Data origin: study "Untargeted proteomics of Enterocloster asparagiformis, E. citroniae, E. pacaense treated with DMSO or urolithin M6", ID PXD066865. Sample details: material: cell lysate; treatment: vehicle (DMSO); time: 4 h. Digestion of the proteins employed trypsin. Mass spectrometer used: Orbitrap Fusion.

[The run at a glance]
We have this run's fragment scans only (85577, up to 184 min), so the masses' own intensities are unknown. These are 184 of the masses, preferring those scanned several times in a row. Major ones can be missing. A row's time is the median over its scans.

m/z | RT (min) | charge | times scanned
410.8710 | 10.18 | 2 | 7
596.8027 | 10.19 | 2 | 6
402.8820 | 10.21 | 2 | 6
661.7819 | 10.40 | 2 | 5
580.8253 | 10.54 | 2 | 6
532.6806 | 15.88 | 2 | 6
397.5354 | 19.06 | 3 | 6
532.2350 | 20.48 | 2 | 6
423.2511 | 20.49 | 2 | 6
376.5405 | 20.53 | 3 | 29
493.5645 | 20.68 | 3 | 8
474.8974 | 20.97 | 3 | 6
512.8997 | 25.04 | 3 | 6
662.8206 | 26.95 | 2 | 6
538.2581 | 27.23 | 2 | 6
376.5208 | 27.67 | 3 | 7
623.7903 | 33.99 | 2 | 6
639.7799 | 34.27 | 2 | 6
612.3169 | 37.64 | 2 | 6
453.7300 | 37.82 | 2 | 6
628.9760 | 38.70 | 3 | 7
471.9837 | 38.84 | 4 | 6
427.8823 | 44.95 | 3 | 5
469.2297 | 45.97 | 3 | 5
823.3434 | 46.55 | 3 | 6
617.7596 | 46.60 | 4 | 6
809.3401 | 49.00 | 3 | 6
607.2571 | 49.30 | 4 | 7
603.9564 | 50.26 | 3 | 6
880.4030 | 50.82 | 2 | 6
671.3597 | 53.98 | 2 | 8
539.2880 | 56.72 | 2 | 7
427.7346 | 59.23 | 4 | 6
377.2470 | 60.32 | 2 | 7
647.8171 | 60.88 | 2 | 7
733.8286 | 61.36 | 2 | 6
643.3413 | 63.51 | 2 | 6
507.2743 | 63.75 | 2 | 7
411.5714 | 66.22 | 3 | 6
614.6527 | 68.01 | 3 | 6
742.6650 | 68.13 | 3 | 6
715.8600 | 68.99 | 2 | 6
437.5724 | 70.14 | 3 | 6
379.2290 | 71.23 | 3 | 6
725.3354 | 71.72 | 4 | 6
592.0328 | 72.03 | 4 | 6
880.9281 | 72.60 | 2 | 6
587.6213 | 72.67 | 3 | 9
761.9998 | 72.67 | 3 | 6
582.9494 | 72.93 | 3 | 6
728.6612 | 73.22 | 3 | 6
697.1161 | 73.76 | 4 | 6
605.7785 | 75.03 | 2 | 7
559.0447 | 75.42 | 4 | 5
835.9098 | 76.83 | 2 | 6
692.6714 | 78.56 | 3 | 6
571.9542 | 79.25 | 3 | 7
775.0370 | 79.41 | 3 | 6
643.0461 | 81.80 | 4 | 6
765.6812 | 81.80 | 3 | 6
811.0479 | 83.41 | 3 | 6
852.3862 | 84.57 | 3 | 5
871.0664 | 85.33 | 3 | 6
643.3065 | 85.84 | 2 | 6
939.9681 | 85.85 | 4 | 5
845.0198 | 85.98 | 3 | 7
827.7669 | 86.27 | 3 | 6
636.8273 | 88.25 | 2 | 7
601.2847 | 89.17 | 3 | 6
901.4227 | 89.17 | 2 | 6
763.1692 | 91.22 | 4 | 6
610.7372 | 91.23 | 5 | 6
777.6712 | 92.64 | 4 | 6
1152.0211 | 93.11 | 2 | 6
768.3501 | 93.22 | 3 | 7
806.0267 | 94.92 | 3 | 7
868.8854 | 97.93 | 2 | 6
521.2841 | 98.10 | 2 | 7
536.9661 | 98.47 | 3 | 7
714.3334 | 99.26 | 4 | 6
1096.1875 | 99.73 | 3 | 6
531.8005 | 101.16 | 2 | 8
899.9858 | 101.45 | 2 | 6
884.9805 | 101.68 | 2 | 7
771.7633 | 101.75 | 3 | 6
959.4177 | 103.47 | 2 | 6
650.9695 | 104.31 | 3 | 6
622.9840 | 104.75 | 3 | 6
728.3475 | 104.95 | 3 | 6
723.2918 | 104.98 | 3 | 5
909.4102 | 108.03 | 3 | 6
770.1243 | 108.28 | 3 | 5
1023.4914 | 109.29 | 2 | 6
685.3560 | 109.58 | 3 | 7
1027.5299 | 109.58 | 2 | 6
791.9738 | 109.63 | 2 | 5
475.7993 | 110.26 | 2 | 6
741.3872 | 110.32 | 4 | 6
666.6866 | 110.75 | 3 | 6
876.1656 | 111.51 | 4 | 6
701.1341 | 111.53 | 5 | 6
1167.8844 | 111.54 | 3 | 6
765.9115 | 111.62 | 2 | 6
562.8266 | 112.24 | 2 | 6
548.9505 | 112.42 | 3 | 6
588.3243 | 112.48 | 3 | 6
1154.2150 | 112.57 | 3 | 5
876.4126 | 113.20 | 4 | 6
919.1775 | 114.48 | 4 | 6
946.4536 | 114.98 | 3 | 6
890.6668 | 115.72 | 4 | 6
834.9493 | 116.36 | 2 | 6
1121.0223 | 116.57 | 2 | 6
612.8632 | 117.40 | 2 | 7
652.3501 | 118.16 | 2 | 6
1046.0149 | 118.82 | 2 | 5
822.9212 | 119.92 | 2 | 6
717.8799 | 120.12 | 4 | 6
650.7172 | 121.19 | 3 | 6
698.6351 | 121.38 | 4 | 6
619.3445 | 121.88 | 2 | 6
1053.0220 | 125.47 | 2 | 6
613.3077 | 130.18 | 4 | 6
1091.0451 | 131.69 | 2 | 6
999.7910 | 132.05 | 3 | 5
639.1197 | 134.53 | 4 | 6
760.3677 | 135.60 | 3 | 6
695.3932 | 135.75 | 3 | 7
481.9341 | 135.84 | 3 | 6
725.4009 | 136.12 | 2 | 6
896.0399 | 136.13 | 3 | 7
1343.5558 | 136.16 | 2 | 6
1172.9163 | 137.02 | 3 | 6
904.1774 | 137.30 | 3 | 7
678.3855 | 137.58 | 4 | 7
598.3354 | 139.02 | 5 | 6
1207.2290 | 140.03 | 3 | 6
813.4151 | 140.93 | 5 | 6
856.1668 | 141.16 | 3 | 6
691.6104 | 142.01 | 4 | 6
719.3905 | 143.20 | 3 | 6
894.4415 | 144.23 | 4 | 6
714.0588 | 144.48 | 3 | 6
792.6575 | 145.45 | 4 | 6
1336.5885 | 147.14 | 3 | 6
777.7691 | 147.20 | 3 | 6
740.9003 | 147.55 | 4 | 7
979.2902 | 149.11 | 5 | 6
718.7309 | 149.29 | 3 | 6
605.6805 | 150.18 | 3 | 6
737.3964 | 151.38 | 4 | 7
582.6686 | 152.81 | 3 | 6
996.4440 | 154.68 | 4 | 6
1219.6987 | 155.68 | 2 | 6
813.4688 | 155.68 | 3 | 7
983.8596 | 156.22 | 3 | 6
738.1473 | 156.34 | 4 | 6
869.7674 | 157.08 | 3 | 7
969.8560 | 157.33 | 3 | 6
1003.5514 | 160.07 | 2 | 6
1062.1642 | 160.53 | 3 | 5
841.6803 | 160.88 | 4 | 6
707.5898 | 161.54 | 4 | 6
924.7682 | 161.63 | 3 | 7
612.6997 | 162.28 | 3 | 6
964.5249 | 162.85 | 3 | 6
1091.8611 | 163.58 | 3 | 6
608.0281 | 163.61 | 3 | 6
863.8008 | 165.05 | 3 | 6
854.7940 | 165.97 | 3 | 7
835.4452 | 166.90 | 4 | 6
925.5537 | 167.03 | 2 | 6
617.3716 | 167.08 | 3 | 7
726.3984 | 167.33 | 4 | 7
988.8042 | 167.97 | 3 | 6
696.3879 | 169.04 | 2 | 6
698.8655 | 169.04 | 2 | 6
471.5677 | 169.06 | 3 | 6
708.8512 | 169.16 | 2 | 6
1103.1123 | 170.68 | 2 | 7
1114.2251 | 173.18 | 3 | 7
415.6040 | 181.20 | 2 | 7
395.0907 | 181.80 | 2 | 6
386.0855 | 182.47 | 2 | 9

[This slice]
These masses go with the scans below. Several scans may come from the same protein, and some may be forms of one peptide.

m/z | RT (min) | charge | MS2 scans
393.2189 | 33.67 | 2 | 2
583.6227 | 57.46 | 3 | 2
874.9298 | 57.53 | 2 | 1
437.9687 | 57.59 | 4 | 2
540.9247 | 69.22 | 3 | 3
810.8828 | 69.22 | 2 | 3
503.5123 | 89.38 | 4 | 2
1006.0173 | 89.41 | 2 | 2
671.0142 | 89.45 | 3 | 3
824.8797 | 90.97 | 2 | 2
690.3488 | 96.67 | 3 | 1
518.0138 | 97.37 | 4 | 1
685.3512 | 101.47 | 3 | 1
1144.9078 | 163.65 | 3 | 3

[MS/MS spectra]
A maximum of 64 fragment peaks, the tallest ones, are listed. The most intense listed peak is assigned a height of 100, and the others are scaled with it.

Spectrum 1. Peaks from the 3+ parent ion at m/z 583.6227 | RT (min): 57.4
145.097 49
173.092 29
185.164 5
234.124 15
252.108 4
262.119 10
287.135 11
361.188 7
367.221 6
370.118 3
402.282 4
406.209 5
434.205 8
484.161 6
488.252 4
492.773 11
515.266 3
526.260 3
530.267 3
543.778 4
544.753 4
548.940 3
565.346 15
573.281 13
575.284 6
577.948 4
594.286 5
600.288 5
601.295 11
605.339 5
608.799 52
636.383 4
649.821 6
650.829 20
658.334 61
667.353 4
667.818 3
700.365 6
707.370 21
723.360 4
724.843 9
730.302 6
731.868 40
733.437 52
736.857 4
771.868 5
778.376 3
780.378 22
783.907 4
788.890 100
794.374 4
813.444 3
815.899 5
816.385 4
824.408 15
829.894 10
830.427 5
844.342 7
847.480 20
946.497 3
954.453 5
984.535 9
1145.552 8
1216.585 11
Peak annotations:
* 402.282 = y3
* 565.346 = y4
* 636.383 = y5
* 733.437 = y6
* 367.221 = y6^2
* 847.480 = y7
* 984.535 = y8
* 492.773 = y8^2
* 1145.552 = y9
* 573.281 = y9^2
* 1216.585 = y10
* 608.799 = y10^2
* 658.334 = y11^2
* 731.868 = y12^2
* 788.890 = y13^2
* 526.260 = y13^3
* 824.408 = y14^2
* 173.092 = b2
* 287.135 = b3
* 434.205 = b4
* 600.288 = y10-NH3^2
* 649.821 = y11-NH3^2
* 723.360 = y12-NH3^2
* 780.378 = y13-NH3^2
* 815.899 = y14-NH3^2
* 515.266 = b5-H2O
* 145.097 = a2
* 406.209 = a4
* 577.948 = parent-NH3^3
* 234.124 = int(NF-CO)
* 252.108 = int(HN)
* 262.119 = int(NF)
* 361.188 = int(NFV)
* 370.118 = int(AC[+58.0055]H)
* 484.161 = int(AC[+58.0055]HN)
Leading candidate: TANFVAC[+58.0055]HNPAYVRK
Probability: 0.90
From: Pyruvate:ferredoxin (Flavodoxin) oxidoreductase (nifJ, A0ABV1D9L2, Enterocloster hominis)

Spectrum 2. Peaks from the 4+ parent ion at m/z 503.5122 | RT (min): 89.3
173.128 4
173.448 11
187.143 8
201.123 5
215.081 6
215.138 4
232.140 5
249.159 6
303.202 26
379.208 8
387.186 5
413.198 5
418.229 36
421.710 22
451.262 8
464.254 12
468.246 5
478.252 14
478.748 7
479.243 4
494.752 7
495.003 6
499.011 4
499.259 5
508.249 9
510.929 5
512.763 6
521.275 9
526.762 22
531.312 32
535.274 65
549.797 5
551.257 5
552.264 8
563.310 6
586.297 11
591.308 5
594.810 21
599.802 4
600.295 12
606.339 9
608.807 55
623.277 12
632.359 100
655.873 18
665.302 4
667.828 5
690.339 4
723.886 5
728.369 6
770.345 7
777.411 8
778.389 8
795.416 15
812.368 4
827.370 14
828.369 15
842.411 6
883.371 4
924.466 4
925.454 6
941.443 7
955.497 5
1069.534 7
Peak annotations:
* 303.202 = y3
* 418.229 = y4
* 531.312 = y5
* 632.359 = y6
* 795.416 = y7
* 591.308 = b5
* 728.369 = b6
* 842.411 = b7
* 421.710 = b7^2
* 955.497 = b8
* 478.252 = b8^2
* 1069.534 = b9
* 535.274 = b9^2
* 608.807 = b10^2
* 690.339 = b11^2
* 777.411 = y7-H2O
* 778.389 = y7-NH3
* 413.198 = b7-NH3^2
* 526.762 = b9-NH3^2
* 599.802 = b10-H2O^2
* 600.295 = b10-NH3^2
* 499.011 = parent-H2O^4
* 499.259 = parent-NH3^4
* 187.143 = int(TI-CO)
* 215.138 = int(TI)
* 387.186 = int(TIDG)
Leading candidate: KYIADHNINFYTIDGVK
Probability: 0.99
From: Pyruvate:ferredoxin (Flavodoxin) oxidoreductase (nifJ, A0ABV1D9L2, Enterocloster hominis)

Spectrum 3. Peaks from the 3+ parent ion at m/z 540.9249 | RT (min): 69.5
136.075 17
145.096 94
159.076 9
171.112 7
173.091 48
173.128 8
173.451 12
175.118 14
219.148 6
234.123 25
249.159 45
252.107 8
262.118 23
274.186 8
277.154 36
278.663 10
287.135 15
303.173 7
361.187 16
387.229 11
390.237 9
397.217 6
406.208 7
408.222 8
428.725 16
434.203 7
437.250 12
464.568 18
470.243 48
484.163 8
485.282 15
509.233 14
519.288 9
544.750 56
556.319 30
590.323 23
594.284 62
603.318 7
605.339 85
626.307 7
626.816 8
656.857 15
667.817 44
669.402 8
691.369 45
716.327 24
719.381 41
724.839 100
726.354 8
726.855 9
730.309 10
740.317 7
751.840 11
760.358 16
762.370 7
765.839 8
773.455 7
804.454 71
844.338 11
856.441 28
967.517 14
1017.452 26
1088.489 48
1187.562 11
Compared with scan 1, this peptide measures about 128.09 Da lighter. Shared peaks include scan 1's b2, b3 and b4. Moved by the same mass, divided by the ion's charge: that scan's y3 to 274.186 (y2 here), y4 to 437.250 (y3 here), y6 to 605.339 (y5 here), y6^2 to 303.173 (y5^2 here), y7 to 719.381 (y6 here).
Peak annotations:
* 175.118 = y1
* 274.186 = y2
* 437.250 = y3
* 605.339 = y5
* 303.173 = y5^2
* 719.381 = y6
* 856.441 = y7
* 428.725 = y7^2
* 1017.452 = y8
* 509.233 = y8^2
* 1088.489 = y9
* 544.750 = y9^2
* 1187.562 = y10
* 594.284 = y10^2
* 667.817 = y11^2
* 724.839 = y12^2
* 760.358 = y13^2
* 173.091 = b2
* 287.135 = b3
* 434.203 = b4
* 716.327 = y12-NH3^2
* 751.840 = y13-NH3^2
* 145.096 = a2
* 406.208 = a4
* 171.112 = int(VA)
* 234.123 = int(NF-CO)
* 252.107 = int(HN)
* 262.118 = int(NF)
* 361.187 = int(NFV)
* 484.163 = int(AC[+58.0055]HN)
* 136.075 = Imm-Y
Leading candidate: TANFVAC[+58.0055]HNPAYVR
Probability: 0.90
From: Pyruvate:ferredoxin (Flavodoxin) oxidoreductase (nifJ, A0ABV1D9L2, Enterocloster hominis)

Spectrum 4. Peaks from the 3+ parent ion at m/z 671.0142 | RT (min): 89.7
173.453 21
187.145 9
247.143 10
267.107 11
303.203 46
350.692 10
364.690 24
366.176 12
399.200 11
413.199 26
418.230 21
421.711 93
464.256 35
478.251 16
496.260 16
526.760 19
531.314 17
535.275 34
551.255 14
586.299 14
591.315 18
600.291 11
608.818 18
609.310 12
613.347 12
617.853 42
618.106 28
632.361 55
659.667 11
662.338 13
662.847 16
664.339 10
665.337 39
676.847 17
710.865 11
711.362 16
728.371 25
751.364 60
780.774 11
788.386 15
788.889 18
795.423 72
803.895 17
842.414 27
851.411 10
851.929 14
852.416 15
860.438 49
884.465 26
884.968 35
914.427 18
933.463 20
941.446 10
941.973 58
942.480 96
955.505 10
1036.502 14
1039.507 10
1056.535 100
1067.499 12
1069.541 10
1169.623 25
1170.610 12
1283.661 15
The same neutral mass as scan 2, in a different charge state and at about the same time. The peaks in common include scan 2's b8^2, b9, b9^2, y3, y4, y5, y6 and y7.
Peak annotations:
* 303.203 = y3
* 418.230 = y4
* 531.314 = y5
* 632.361 = y6
* 795.423 = y7
* 1056.535 = y9
* 1169.623 = y10
* 1283.661 = y11
* 710.865 = y12^2
* 803.895 = y14^2
* 860.438 = y15^2
* 941.973 = y16^2
* 591.315 = b5
* 728.371 = b6
* 364.690 = b6^2
* 842.414 = b7
* 421.711 = b7^2
* 955.505 = b8
* 478.251 = b8^2
* 1069.541 = b9
* 535.275 = b9^2
* 1039.507 = y9-NH3
* 851.929 = y15-NH3^2
* 933.463 = y16-NH3^2
* 413.199 = b7-NH3^2
* 526.760 = b9-NH3^2
* 600.291 = b10-NH3^2
* 788.889 = b13-NH3^2
* 665.337 = parent-NH3^3
* 711.362 = y12^2 13C
* 942.480 = y16^2 13C
Leading candidate: KYIADHNINFYTIDGVK
Probability: 0.99
From: Pyruvate:ferredoxin (Flavodoxin) oxidoreductase (nifJ, A0ABV1D9L2, Enterocloster hominis)

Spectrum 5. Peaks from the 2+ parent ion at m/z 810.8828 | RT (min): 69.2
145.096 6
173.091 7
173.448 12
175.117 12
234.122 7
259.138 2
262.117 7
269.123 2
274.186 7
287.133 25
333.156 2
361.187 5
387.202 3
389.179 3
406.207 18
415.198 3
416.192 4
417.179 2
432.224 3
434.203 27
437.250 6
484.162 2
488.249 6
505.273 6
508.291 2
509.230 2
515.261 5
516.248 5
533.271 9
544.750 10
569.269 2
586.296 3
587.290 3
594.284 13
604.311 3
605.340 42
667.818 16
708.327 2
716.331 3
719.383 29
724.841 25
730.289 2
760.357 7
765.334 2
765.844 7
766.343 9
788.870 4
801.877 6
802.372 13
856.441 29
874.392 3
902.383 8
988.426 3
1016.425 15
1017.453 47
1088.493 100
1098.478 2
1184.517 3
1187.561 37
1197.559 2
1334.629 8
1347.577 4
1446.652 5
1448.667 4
The same neutral mass as scan 3, at another charge and at about the same time. Shared peaks include scan 3's y8^2, y9, y9^2, y10, y10^2, y11^2, y12^2 and y13^2.
Peak annotations:
* 175.117 = y1
* 274.186 = y2
* 437.250 = y3
* 508.291 = y4
* 605.340 = y5
* 719.383 = y6
* 856.441 = y7
* 1017.453 = y8
* 509.230 = y8^2
* 1088.493 = y9
* 544.750 = y9^2
* 1187.561 = y10
* 594.284 = y10^2
* 1334.629 = y11
* 667.818 = y11^2
* 1448.667 = y12
* 724.841 = y12^2
* 760.357 = y13^2
* 173.091 = b2
* 287.133 = b3
* 434.203 = b4
* 533.271 = b5
* 604.311 = b6
* 902.383 = b8
* 1016.425 = b9
* 1184.517 = b11
* 1347.577 = b12
* 1446.652 = b13
* 716.331 = y12-NH3^2
* 269.123 = b3-H2O
* 416.192 = b4-H2O
* 417.179 = b4-NH3
* 515.261 = b5-H2O
* 516.248 = b5-NH3
* 586.296 = b6-H2O
* 145.096 = a2
* 259.138 = a3
* 406.207 = a4
* 505.273 = a5
* 874.392 = a8
* 988.426 = a9
* 801.877 = parent-H2O^2
* 802.372 = parent-NH3^2
* 234.122 = int(NF-CO)
* 262.117 = int(NF)
* 333.156 = int(ANF)
* 361.187 = int(NFV)
* 432.224 = int(ANFV)
* 484.162 = int(AC[+58.0055]HN)
Leading candidate: TANFVAC[+58.0055]HNPAYVR
Probability: 0.90
From: Pyruvate:ferredoxin (Flavodoxin) oxidoreductase (nifJ, A0ABV1D9L2, Enterocloster hominis)

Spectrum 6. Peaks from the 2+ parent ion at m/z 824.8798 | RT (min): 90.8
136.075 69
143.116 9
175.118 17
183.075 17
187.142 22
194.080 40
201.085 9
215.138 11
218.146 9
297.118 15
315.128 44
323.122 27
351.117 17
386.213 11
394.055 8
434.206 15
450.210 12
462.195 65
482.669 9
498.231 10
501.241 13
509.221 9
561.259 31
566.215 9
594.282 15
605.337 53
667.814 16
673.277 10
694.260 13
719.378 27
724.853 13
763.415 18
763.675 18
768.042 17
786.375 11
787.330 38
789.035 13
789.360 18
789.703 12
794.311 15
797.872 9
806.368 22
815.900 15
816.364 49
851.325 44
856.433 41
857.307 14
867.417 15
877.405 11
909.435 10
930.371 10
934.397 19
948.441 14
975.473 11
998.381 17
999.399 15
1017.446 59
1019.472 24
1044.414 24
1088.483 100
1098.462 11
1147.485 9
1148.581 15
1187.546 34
Peak annotations:
* 175.118 = y1
* 605.337 = y5
* 719.378 = y6
* 856.433 = y7
* 1017.446 = y8
* 1088.483 = y9
* 1187.546 = y10
* 594.282 = y10^2
* 667.814 = y11^2
* 201.085 = b2
* 315.128 = b3
* 462.195 = b4
* 561.259 = b5
* 930.371 = b8
* 1044.414 = b9
* 183.075 = b2-H2O
* 297.118 = b3-H2O
* 816.364 = parent-NH3^2
* 136.075 = Imm-Y
Leading candidate: [+27.9949]-TANFVAC[+58.0055]HNPAYVR
Probability: 0.35
From: Pyruvate:ferredoxin (Flavodoxin) oxidoreductase (nifJ, A0ABV1D9L2, Enterocloster hominis), if the peptide is right

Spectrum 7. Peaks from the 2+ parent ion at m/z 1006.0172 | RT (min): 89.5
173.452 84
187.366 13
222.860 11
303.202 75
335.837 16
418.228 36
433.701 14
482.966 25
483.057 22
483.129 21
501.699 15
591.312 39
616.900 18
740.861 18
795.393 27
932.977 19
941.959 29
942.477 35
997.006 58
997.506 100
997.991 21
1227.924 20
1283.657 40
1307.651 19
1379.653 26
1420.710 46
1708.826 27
Same neutral mass as scan 2, at another charge and at about the same time. The peaks in common include scan 2's b5, y3 and y4.
Peak annotations:
* 303.202 = y3
* 418.228 = y4
* 942.477 = y8
* 1283.657 = y11
* 1420.710 = y12
* 941.959 = y16^2
* 591.312 = b5
* 1379.653 = b11
* 740.861 = b12^2
* 1708.826 = b14
* 932.977 = b16^2
* 795.393 = y14-NH3^2
* 997.006 = parent-H2O^2
* 997.506 = parent-NH3^2
Leading candidate: KYIADHNINFYTIDGVK
Probability: 0.99
From: Pyruvate:ferredoxin (Flavodoxin) oxidoreductase (nifJ, A0ABV1D9L2, Enterocloster hominis)

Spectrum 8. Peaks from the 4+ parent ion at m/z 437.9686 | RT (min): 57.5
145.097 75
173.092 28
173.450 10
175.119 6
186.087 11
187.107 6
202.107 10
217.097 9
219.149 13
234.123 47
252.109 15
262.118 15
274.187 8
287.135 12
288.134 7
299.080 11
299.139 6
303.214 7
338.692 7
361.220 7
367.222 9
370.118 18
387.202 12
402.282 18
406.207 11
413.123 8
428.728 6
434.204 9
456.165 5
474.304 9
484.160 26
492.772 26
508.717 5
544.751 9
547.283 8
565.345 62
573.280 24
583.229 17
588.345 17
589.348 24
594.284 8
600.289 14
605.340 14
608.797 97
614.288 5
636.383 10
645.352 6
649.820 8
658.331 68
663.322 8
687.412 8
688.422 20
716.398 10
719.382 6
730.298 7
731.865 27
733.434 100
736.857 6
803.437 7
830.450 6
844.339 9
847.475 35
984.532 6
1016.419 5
The same neutral mass as scan 1, at another charge and at about the same time. The peaks in common include scan 1's y6^2, y7, y8, y8^2, y9^2, y10^2, y11^2 and y12^2.
Peak annotations:
* 303.214 = y2
* 402.282 = y3
* 565.345 = y4
* 636.383 = y5
* 733.434 = y6
* 367.222 = y6^2
* 847.475 = y7
* 984.532 = y8
* 492.772 = y8^2
* 573.280 = y9^2
* 608.797 = y10^2
* 658.331 = y11^2
* 731.865 = y12^2
* 173.092 = b2
* 287.135 = b3
* 434.204 = b4
* 1016.419 = b9
* 508.717 = b9^2
* 830.450 = y7-NH3
* 600.289 = y10-NH3^2
* 649.820 = y11-NH3^2
* 145.097 = a2
* 406.207 = a4
* 186.087 = int(AN)
* 234.123 = int(NF-CO)
* 252.109 = int(HN)
* 262.118 = int(NF)
* 299.080 = int(C[+58.0055]H)
* 370.118 = int(AC[+58.0055]H)
* 413.123 = int(C[+58.0055]HN)
* 484.160 = int(AC[+58.0055]HN)
Leading candidate: TANFVAC[+58.0055]HNPAYVRK
Probability: 0.90
From: Pyruvate:ferredoxin (Flavodoxin) oxidoreductase (nifJ, A0ABV1D9L2, Enterocloster hominis)

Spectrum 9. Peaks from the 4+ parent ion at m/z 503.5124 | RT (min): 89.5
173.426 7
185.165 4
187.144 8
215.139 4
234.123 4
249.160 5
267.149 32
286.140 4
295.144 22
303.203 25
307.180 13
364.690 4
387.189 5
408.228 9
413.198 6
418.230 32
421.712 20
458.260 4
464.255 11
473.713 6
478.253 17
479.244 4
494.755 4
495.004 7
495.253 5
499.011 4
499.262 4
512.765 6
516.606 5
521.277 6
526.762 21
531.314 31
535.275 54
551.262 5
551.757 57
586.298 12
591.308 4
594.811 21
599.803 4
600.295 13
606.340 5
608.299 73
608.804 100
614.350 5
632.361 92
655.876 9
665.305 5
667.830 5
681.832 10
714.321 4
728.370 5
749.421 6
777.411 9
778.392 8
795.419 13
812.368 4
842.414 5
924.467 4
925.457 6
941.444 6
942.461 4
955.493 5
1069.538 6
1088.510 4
Same neutral mass as scan 4, at another charge and at about the same time. Recurring here: scan 4's b8^2, b9, b9^2, y3, y4, y5, y6 and y7.
Peak annotations:
* 303.203 = y3
* 418.230 = y4
* 531.314 = y5
* 632.361 = y6
* 795.419 = y7
* 591.308 = b5
* 728.370 = b6
* 364.690 = b6^2
* 842.414 = b7
* 421.712 = b7^2
* 955.493 = b8
* 478.253 = b8^2
* 1069.538 = b9
* 535.275 = b9^2
* 608.804 = b10^2
* 614.350 = y6-H2O
* 777.411 = y7-H2O
* 778.392 = y7-NH3
* 925.457 = y8-NH3
* 413.198 = b7-NH3^2
* 526.762 = b9-NH3^2
* 599.803 = b10-H2O^2
* 600.295 = b10-NH3^2
* 681.832 = b11-NH3^2
* 499.011 = parent-H2O^4
* 187.144 = int(TI-CO)
* 215.139 = int(TI)
* 286.140 = int(IDG)
* 387.189 = int(TIDG)
* 499.262 = parent-H2O^4 13C
Leading candidate: KYIADHNINFYTIDGVK
Probability: 0.99
From: Pyruvate:ferredoxin (Flavodoxin) oxidoreductase (nifJ, A0ABV1D9L2, Enterocloster hominis)

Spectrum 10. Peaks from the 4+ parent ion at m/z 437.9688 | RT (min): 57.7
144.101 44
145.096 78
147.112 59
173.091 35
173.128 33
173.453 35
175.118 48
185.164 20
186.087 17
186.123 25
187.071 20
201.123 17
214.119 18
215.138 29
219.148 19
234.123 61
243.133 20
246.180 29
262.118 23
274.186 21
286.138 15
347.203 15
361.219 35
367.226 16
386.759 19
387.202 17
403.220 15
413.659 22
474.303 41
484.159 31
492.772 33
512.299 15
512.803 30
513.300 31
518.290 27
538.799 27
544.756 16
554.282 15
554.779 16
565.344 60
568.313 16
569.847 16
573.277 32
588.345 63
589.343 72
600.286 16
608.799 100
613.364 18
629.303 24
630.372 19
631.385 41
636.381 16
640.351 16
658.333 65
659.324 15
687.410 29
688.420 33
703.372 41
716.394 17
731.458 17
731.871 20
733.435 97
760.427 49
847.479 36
Same neutral mass as scan 1, at another charge and at about the same time. Recurring here: that scan's y6, y6^2, y7, y8^2, y9^2, y10^2, y11^2 and y12^2.
Peak annotations:
* 147.112 = y1
* 565.344 = y4
* 636.381 = y5
* 733.435 = y6
* 367.226 = y6^2
* 847.479 = y7
* 492.772 = y8^2
* 573.277 = y9^2
* 608.799 = y10^2
* 658.333 = y11^2
* 731.871 = y12^2
* 173.091 = b2
* 600.286 = y10-NH3^2
* 145.096 = a2
* 484.159 = int(AC[+58.0055]HN)
Leading candidate: TANFVAC[+58.0055]HNPAYVRK
Probability: 0.90
From: Pyruvate:ferredoxin (Flavodoxin) oxidoreductase (nifJ, A0ABV1D9L2, Enterocloster hominis)

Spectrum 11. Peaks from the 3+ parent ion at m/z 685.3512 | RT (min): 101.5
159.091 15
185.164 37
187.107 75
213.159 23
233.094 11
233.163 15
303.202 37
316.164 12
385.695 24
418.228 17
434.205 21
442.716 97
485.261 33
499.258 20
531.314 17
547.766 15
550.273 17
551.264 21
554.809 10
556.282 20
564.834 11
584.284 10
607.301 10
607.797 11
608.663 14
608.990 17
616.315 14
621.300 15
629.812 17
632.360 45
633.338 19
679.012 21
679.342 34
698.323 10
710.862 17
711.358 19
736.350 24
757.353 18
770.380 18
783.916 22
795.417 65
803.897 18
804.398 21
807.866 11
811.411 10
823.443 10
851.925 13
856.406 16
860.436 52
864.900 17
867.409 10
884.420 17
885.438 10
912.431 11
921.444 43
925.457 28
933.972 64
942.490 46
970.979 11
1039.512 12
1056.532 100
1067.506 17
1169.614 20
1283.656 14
Relative to scan 4, the neutral mass is about 43.01 Da heavier. The peaks in common include scan 4's y6, y7, y9, y10, y11, y12^2, y14^2 and y15^2.
Peak annotations:
* 303.202 = y3
* 418.228 = y4
* 531.314 = y5
* 632.360 = y6
* 795.417 = y7
* 942.490 = y8
* 1056.532 = y9
* 1169.614 = y10
* 1283.656 = y11
* 710.862 = y12^2
* 803.897 = y14^2
* 860.436 = y15^2
* 925.457 = y8-NH3
* 1039.512 = y9-NH3
* 851.925 = y15-NH3^2
* 867.409 = b7-H2O
* 434.205 = b7-H2O^2
* 547.766 = b9-H2O^2
* 621.300 = b10-H2O^2
* 679.342 = parent-H2O^3
* 711.358 = y12^2 13C
* 804.398 = y14^2 13C
Leading candidate: K(carb)YIADHNINFYTIDGVK
Probability: 0.85
Competing matches: (carb)-KYIADHNINFYTIDGVK (prob. 0.05)
The peaks do not settle the modification site.
From: Pyruvate:ferredoxin (Flavodoxin) oxidoreductase (nifJ, A0ABV1D9L2, Enterocloster hominis)

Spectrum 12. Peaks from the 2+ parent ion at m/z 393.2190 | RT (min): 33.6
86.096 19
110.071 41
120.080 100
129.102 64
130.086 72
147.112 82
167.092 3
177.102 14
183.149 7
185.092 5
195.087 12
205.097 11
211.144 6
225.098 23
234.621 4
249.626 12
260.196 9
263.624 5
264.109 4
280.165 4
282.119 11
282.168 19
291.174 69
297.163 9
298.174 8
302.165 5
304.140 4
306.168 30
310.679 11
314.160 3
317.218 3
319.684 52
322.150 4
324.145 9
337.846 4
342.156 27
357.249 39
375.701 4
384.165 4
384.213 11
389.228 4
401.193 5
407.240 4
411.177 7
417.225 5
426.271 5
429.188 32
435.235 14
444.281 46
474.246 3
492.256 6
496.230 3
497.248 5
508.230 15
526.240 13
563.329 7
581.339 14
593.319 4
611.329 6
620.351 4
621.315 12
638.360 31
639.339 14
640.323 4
Peak annotations:
* 147.112 = y1
* 260.196 = y2
* 357.249 = y3
* 444.281 = y4
* 581.339 = y5
* 291.174 = y5^2
* 638.360 = y6
* 319.684 = y6^2
* 205.097 = b2
* 342.156 = b3
* 429.188 = b4
* 526.240 = b5
* 263.624 = b5^2
* 129.102 = y1-H2O
* 130.086 = y1-NH3
* 426.271 = y4-H2O
* 563.329 = y5-H2O
* 282.168 = y5-H2O^2
* 620.351 = y6-H2O
* 310.679 = y6-H2O^2
* 324.145 = b3-H2O
* 411.177 = b4-H2O
* 508.230 = b5-H2O
* 621.315 = b6-H2O
* 177.102 = a2
* 314.160 = a3
* 401.193 = a4
* 384.213 = parent-H2O^2
* 167.092 = int(GH-CO)
* 183.149 = int(PI-CO)
* 185.092 = int(SP)
* 195.087 = int(GH)
* 211.144 = int(PI)
* 225.098 = int(HS)
* 264.109 = int(GHS-H2O)
* 280.165 = int(SPI-H2O)
* 282.119 = int(GHS)
* 298.174 = int(SPI)
* 304.140 = int(HSP-H2O)
* 322.150 = int(HSP)
* 435.235 = int(HSPI)
* 86.096 = Imm-L/I
* 110.071 = Imm-H
* 120.080 = Imm-F
Leading candidate: FGHSPIK
Probability: 0.99
From: Pyruvate:ferredoxin (Flavodoxin) oxidoreductase (nifJ, A0ABV1D9L2, Enterocloster hominis)

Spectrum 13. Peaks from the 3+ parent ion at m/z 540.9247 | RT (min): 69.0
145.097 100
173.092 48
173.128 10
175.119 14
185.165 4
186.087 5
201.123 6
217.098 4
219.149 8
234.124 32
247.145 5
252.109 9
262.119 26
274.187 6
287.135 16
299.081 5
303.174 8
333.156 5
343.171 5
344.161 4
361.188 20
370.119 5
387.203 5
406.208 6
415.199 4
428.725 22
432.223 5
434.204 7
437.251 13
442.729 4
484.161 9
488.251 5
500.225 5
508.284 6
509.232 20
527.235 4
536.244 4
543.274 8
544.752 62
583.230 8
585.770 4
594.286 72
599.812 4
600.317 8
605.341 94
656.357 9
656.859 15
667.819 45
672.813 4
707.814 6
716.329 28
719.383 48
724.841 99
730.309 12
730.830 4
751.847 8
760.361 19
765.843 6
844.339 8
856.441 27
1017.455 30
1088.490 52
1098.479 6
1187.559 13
The same precursor as scan 3 and at about the same time. Shared peaks include that scan's y8^2, y9, y9^2, y10, y10^2, y11^2, y12^2 and y13^2.
Peak annotations:
* 175.119 = y1
* 274.187 = y2
* 437.251 = y3
* 508.284 = y4
* 605.341 = y5
* 303.174 = y5^2
* 719.383 = y6
* 856.441 = y7
* 428.725 = y7^2
* 1017.455 = y8
* 509.232 = y8^2
* 1088.490 = y9
* 544.752 = y9^2
* 1187.559 = y10
* 594.286 = y10^2
* 667.819 = y11^2
* 724.841 = y12^2
* 760.361 = y13^2
* 173.092 = b2
* 287.135 = b3
* 434.204 = b4
* 585.770 = y10-NH3^2
* 716.329 = y12-NH3^2
* 751.847 = y13-NH3^2
* 145.097 = a2
* 406.208 = a4
* 186.087 = int(AN)
* 219.149 = int(FV-CO)
* 234.124 = int(NF-CO)
* 247.145 = int(FV)
* 252.109 = int(HN)
* 262.119 = int(NF)
* 299.081 = int(C[+58.0055]H)
* 333.156 = int(ANF)
* 361.188 = int(NFV)
* 370.119 = int(AC[+58.0055]H)
* 432.223 = int(ANFV)
* 484.161 = int(AC[+58.0055]HN)
Leading candidate: TANFVAC[+58.0055]HNPAYVR
Probability: 0.90
From: Pyruvate:ferredoxin (Flavodoxin) oxidoreductase (nifJ, A0ABV1D9L2, Enterocloster hominis)

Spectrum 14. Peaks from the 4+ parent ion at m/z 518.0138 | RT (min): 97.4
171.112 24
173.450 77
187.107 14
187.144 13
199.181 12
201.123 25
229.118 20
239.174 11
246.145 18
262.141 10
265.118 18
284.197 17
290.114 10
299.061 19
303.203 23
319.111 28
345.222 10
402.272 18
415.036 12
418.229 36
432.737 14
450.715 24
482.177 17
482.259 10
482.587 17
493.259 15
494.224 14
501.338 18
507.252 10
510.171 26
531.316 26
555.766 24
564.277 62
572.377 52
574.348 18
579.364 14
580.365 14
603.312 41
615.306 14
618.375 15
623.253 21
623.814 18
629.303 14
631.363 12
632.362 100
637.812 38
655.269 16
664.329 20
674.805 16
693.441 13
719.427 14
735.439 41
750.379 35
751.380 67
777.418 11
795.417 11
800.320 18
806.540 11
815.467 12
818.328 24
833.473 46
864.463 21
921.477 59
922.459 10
Against scan 4, the neutral mass is about 58.01 Da heavier. Shared peaks include that scan's y3, y4, y5, y6 and y7. Moved by the same mass, divided by the ion's charge: that scan's b7^2 to 450.715, b8^2 to 507.252, b9^2 to 564.277.
Peak annotations:
* 303.203 = y3
* 418.229 = y4
* 531.316 = y5
* 632.362 = y6
* 795.417 = y7
* 450.715 = b7^2
* 507.252 = b8^2
* 564.277 = b9^2
* 637.812 = b10^2
* 777.418 = y7-H2O
* 555.766 = b9-NH3^2
* 629.303 = b10-NH3^2
Leading candidate: K(cm)YIADHNINFYTIDGVK
Probability: 0.75
From: Pyruvate:ferredoxin (Flavodoxin) oxidoreductase (nifJ, A0ABV1D9L2, Enterocloster hominis), if the peptide is right

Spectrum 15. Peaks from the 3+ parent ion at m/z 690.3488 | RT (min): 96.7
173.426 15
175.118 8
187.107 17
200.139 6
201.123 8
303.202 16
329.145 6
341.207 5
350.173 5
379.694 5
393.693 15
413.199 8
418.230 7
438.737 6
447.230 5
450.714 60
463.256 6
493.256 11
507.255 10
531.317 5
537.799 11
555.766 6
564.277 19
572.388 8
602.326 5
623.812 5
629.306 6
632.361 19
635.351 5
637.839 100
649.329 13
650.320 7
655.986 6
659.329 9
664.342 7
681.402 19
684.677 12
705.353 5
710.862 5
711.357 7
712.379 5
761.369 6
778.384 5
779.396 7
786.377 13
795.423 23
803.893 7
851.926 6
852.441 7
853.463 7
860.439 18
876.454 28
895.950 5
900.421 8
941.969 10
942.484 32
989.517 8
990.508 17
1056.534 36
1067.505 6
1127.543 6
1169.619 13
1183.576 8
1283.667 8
Relative to scan 4, this peptide measures about 58.00 Da heavier. Recurring here: scan 4's y7, y9, y10, y11, y12^2, y14^2, y15^2 and y16^2. Shifted by that mass, divided by the ion's charge: scan 4's b6 to 786.377, b6^2 to 393.693, b7 to 900.421, b7^2 to 450.714, b8^2 to 507.255.
Peak annotations:
* 303.202 = y3
* 418.230 = y4
* 531.317 = y5
* 632.361 = y6
* 795.423 = y7
* 942.484 = y8
* 1056.534 = y9
* 1169.619 = y10
* 1283.667 = y11
* 710.862 = y12^2
* 803.893 = y14^2
* 860.439 = y15^2
* 941.969 = y16^2
* 350.173 = b2
* 463.256 = b3
* 786.377 = b6
* 393.693 = b6^2
* 900.421 = b7
* 450.714 = b7^2
* 507.255 = b8^2
* 1127.543 = b9
* 564.277 = b9^2
* 851.926 = y15-NH3^2
* 555.766 = b9-NH3^2
* 684.677 = parent-NH3^3
* 711.357 = y12^2 13C
Leading candidate: K(cm)YIADHNINFYTIDGVK
Probability: 0.75
From: Pyruvate:ferredoxin (Flavodoxin) oxidoreductase (nifJ, A0ABV1D9L2, Enterocloster hominis), if the peptide is right

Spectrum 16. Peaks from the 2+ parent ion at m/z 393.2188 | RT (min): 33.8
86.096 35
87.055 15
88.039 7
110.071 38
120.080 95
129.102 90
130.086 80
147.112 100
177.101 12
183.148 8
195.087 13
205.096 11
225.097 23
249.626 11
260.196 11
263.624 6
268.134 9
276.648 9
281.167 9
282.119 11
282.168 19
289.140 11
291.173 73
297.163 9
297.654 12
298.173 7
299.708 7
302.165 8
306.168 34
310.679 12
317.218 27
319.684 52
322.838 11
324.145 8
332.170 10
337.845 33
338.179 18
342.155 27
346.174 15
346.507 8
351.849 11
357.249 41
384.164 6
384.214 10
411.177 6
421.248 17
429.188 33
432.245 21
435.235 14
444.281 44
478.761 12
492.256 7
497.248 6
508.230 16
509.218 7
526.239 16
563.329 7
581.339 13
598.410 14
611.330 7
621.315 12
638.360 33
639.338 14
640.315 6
Same precursor as scan 12 and at about the same time. Recurring here: scan 12's y1, y2, y3, y4, y5, y5^2, y6 and y6^2.
Peak annotations:
* 147.112 = y1
* 260.196 = y2
* 357.249 = y3
* 444.281 = y4
* 581.339 = y5
* 291.173 = y5^2
* 638.360 = y6
* 319.684 = y6^2
* 205.096 = b2
* 342.155 = b3
* 429.188 = b4
* 526.239 = b5
* 263.624 = b5^2
* 129.102 = y1-H2O
* 130.086 = y1-NH3
* 563.329 = y5-H2O
* 282.168 = y5-H2O^2
* 310.679 = y6-H2O^2
* 324.145 = b3-H2O
* 411.177 = b4-H2O
* 508.230 = b5-H2O
* 621.315 = b6-H2O
* 177.101 = a2
* 384.214 = parent-H2O^2
* 195.087 = int(GH)
* 225.097 = int(HS)
* 282.119 = int(GHS)
* 298.173 = int(SPI)
* 435.235 = int(HSPI)
* 86.096 = Imm-L/I
* 110.071 = Imm-H
* 120.080 = Imm-F
Leading candidate: FGHSPIK
Probability: 0.99
From: Pyruvate:ferredoxin (Flavodoxin) oxidoreductase (nifJ, A0ABV1D9L2, Enterocloster hominis)

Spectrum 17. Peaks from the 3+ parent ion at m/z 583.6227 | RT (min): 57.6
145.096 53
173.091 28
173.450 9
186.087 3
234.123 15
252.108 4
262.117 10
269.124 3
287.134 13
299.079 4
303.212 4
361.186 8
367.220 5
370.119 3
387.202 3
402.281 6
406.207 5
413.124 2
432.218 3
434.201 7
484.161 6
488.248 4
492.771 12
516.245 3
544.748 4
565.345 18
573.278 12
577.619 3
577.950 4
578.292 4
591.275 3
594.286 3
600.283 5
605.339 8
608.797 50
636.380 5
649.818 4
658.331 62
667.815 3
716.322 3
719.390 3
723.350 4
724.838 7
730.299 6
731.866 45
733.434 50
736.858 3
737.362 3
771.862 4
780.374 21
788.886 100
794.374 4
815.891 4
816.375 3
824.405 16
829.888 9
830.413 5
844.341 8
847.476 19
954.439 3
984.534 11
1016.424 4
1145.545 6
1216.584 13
The same precursor as scan 1 and at about the same time. Shared peaks include that scan's y9, y9^2, y10, y10^2, y11^2, y12^2, y13^2 and y14^2.
Peak annotations:
* 303.212 = y2
* 402.281 = y3
* 565.345 = y4
* 636.380 = y5
* 733.434 = y6
* 367.220 = y6^2
* 847.476 = y7
* 984.534 = y8
* 492.771 = y8^2
* 1145.545 = y9
* 573.278 = y9^2
* 1216.584 = y10
* 608.797 = y10^2
* 658.331 = y11^2
* 731.866 = y12^2
* 488.248 = y12^3
* 788.886 = y13^2
* 824.405 = y14^2
* 173.091 = b2
* 287.134 = b3
* 434.201 = b4
* 1016.424 = b9
* 600.283 = y10-NH3^2
* 649.818 = y11-NH3^2
* 723.350 = y12-NH3^2
* 780.374 = y13-NH3^2
* 815.891 = y14-NH3^2
* 269.124 = b3-H2O
* 516.245 = b5-NH3
* 145.096 = a2
* 406.207 = a4
* 577.619 = parent-H2O^3
* 577.950 = parent-NH3^3
* 186.087 = int(AN)
* 234.123 = int(NF-CO)
* 252.108 = int(HN)
* 262.117 = int(NF)
* 299.079 = int(C[+58.0055]H)
* 361.186 = int(NFV)
* 370.119 = int(AC[+58.0055]H)
* 413.124 = int(C[+58.0055]HN)
* 484.161 = int(AC[+58.0055]HN)
Leading candidate: TANFVAC[+58.0055]HNPAYVRK
Probability: 0.90
From: Pyruvate:ferredoxin (Flavodoxin) oxidoreductase (nifJ, A0ABV1D9L2, Enterocloster hominis)

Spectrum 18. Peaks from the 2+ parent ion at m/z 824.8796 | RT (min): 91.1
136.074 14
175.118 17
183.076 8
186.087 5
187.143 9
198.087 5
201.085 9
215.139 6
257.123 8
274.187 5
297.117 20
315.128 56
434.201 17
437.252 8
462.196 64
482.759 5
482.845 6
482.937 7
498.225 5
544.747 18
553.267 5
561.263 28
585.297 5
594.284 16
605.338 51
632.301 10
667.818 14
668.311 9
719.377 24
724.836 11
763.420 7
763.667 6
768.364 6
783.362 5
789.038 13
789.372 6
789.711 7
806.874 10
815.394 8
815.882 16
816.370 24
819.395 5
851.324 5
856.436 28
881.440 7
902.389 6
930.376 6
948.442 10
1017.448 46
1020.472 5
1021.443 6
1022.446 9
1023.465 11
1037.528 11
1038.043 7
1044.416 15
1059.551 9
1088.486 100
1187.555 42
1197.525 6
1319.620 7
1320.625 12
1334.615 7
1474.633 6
Peak annotations:
* 175.118 = y1
* 274.187 = y2
* 437.252 = y3
* 605.338 = y5
* 719.377 = y6
* 856.436 = y7
* 1017.448 = y8
* 1088.486 = y9
* 544.747 = y9^2
* 1187.555 = y10
* 594.284 = y10^2
* 1334.615 = y11
* 667.818 = y11^2
* 724.836 = y12^2
* 201.085 = b2
* 315.128 = b3
* 462.196 = b4
* 561.263 = b5
* 632.301 = b6
* 930.376 = b8
* 1044.416 = b9
* 1474.633 = b13
* 183.076 = b2-H2O
* 297.117 = b3-H2O
* 434.201 = a4
* 816.370 = parent-NH3^2
* 186.087 = int(AN)
* 136.074 = Imm-Y
Leading candidate: [+27.9949]-TANFVAC[+58.0055]HNPAYVR
Probability: 0.40
From: Pyruvate:ferredoxin (Flavodoxin) oxidoreductase (nifJ, A0ABV1D9L2, Enterocloster hominis), if the peptide is right

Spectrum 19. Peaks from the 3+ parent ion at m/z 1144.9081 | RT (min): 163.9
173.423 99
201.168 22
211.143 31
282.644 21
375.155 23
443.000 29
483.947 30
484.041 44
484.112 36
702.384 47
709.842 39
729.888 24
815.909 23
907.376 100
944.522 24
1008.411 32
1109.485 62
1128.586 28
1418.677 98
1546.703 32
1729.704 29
Peak annotations:
* 907.376 = y8
* 1008.411 = y9
* 1109.485 = y10
* 1418.677 = y13
* 709.842 = y13^2
* 702.384 = b7
* 211.143 = int(PL)
Leading candidate: SPFTVGIVDDVTNLSLEVGAPLVTTPEGTTNC[+58.0055]K
Probability: 0.60
From: Pyruvate:ferredoxin (Flavodoxin) oxidoreductase (nifJ, A0ABV1D9L2, Enterocloster hominis), if the peptide is right

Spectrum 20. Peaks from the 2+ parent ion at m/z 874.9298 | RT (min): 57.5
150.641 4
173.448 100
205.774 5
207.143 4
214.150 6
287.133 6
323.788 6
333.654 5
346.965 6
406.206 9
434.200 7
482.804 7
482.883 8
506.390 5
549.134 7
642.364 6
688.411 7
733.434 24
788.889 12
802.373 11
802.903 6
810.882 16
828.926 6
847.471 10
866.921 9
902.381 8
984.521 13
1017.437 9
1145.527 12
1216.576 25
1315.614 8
The same neutral mass as scan 8, at another charge and at about the same time. The peaks in common include that scan's b3, b4, y6, y7 and y8.
Peak annotations:
* 733.434 = y6
* 847.471 = y7
* 984.521 = y8
* 1145.527 = y9
* 1216.576 = y10
* 788.889 = y13^2
* 287.133 = b3
* 434.200 = b4
* 902.381 = b8
* 406.206 = a4
Leading candidate: TANFVAC[+58.0055]HNPAYVRK
Probability: 0.90
From: Pyruvate:ferredoxin (Flavodoxin) oxidoreductase (nifJ, A0ABV1D9L2, Enterocloster hominis)

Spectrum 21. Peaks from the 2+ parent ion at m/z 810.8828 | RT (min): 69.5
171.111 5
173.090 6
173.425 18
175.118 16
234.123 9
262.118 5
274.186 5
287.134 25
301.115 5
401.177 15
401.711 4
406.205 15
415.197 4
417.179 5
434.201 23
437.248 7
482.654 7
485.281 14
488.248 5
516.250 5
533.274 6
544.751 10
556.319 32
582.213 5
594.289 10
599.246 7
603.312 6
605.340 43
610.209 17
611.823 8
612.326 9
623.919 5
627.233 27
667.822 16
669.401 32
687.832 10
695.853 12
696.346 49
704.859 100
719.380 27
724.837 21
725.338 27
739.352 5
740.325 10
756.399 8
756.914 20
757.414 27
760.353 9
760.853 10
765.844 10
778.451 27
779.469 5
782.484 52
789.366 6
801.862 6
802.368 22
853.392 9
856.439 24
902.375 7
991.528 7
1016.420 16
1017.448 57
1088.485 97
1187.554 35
The same precursor as scan 5 and at about the same time. Recurring here: scan 5's y8, y9, y9^2, y10, y10^2, y11^2, y12^2 and y13^2.
Peak annotations:
* 175.118 = y1
* 274.186 = y2
* 437.248 = y3
* 605.340 = y5
* 719.380 = y6
* 856.439 = y7
* 1017.448 = y8
* 1088.485 = y9
* 544.751 = y9^2
* 1187.554 = y10
* 594.289 = y10^2
* 667.822 = y11^2
* 724.837 = y12^2
* 760.353 = y13^2
* 173.090 = b2
* 287.134 = b3
* 434.201 = b4
* 533.274 = b5
* 902.375 = b8
* 1016.420 = b9
* 417.179 = b4-NH3
* 516.250 = b5-NH3
* 406.205 = a4
* 801.862 = parent-H2O^2
* 802.368 = parent-NH3^2
* 171.111 = int(VA)
* 234.123 = int(NF-CO)
* 262.118 = int(NF)
* 725.338 = y12^2 13C
* 760.853 = y13^2 13C
Leading candidate: TANFVAC[+58.0055]HNPAYVR
Probability: 0.90
From: Pyruvate:ferredoxin (Flavodoxin) oxidoreductase (nifJ, A0ABV1D9L2, Enterocloster hominis)

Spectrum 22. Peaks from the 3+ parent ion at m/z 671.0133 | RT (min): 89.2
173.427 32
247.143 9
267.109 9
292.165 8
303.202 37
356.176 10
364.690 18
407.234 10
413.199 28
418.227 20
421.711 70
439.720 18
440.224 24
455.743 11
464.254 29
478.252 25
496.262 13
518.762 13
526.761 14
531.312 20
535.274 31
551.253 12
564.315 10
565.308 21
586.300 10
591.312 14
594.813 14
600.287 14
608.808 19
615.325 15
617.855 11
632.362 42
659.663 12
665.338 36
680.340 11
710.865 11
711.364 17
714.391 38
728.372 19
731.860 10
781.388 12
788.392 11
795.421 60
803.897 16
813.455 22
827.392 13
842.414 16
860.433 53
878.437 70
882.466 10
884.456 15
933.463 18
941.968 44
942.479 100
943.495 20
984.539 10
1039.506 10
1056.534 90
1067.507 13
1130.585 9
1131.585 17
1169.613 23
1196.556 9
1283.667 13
The same neutral mass as scan 2, at another charge and at about the same time. Shared peaks include scan 2's b8^2, b9^2, b10^2, y3, y4, y5, y6 and y7.
Peak annotations:
* 303.202 = y3
* 418.227 = y4
* 531.312 = y5
* 632.362 = y6
* 795.421 = y7
* 1056.534 = y9
* 1169.613 = y10
* 1283.667 = y11
* 710.865 = y12^2
* 803.897 = y14^2
* 860.433 = y15^2
* 941.968 = y16^2
* 292.165 = b2
* 591.312 = b5
* 728.372 = b6
* 364.690 = b6^2
* 842.414 = b7
* 421.711 = b7^2
* 478.252 = b8^2
* 535.274 = b9^2
* 608.808 = b10^2
* 1039.506 = y9-NH3
* 933.463 = y16-NH3^2
* 356.176 = b6-NH3^2
* 413.199 = b7-NH3^2
* 526.761 = b9-NH3^2
* 731.860 = b12-H2O^2
* 665.338 = parent-NH3^3
* 711.364 = y12^2 13C
Leading candidate: KYIADHNINFYTIDGVK
Probability: 0.99
From: Pyruvate:ferredoxin (Flavodoxin) oxidoreductase (nifJ, A0ABV1D9L2, Enterocloster hominis)

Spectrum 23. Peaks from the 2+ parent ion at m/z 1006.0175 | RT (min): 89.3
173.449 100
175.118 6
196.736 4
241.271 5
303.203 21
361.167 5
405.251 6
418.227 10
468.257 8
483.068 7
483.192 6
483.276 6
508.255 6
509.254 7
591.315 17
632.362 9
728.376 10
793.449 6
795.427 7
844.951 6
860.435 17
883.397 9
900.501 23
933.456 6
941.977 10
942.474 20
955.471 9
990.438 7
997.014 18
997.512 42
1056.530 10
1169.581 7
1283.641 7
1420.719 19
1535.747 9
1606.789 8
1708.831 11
The same neutral mass as scan 9, at another charge and at about the same time. The peaks in common include scan 9's b5, b6, y3, y4, y6 and y7.
Peak annotations:
* 303.203 = y3
* 418.227 = y4
* 632.362 = y6
* 795.427 = y7
* 1056.530 = y9
* 1420.719 = y12
* 1535.747 = y13
* 1606.789 = y14
* 860.435 = y15^2
* 941.977 = y16^2
* 405.251 = b3
* 591.315 = b5
* 728.376 = b6
* 1708.831 = b14
* 933.456 = y16-NH3^2
* 997.014 = parent-H2O^2
* 997.512 = parent-NH3^2
* 942.474 = y16^2 13C
Leading candidate: KYIADHNINFYTIDGVK
Probability: 0.99
From: Pyruvate:ferredoxin (Flavodoxin) oxidoreductase (nifJ, A0ABV1D9L2, Enterocloster hominis)

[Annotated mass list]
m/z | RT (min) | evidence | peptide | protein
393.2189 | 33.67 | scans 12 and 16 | FGHSPIK | nifJ
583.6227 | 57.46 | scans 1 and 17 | TANFVAC[+58.0055]HNPAYVRK | nifJ
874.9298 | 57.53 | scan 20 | TANFVAC[+58.0055]HNPAYVRK | nifJ
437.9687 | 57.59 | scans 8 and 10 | TANFVAC[+58.0055]HNPAYVRK | nifJ
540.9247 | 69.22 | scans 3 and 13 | TANFVAC[+58.0055]HNPAYVR | nifJ
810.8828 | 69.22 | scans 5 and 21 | TANFVAC[+58.0055]HNPAYVR | nifJ
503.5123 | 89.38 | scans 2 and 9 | KYIADHNINFYTIDGVK | nifJ
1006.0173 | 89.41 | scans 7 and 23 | KYIADHNINFYTIDGVK | nifJ
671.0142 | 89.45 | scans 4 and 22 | KYIADHNINFYTIDGVK | nifJ
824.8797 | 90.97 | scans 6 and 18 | [+27.9949]-TANFVAC[+58.0055]HNPAYVR (only a guess) | nifJ, if the peptide is right
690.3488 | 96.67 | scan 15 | K(cm)YIADHNINFYTIDGVK (uncertain) | nifJ, if the peptide is right
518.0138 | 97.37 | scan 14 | K(cm)YIADHNINFYTIDGVK (uncertain) | nifJ, if the peptide is right
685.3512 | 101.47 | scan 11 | K(carb)YIADHNINFYTIDGVK (site uncertain) | nifJ
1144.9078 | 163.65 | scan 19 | SPFTVGIVDDVTNLSLEVGAPLVTTPEGTTNC[+58.0055]K (uncertain) | nifJ, if the peptide is right

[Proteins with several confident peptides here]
- Scans 1, 2, 3, 4, 5, 7, 8, 9, 10, 11, 12, 13, 16, 17, 20, 21, 22 and 23: 4 peptides of Pyruvate:ferredoxin (Flavodoxin) oxidoreductase (nifJ, A0ABV1D9L2, Enterocloster hominis). These scans cover residues 466-472, 479-493 and 527-543 of its 936 residues. Scans 6, 14, 15, 18 and 19 may belong here too.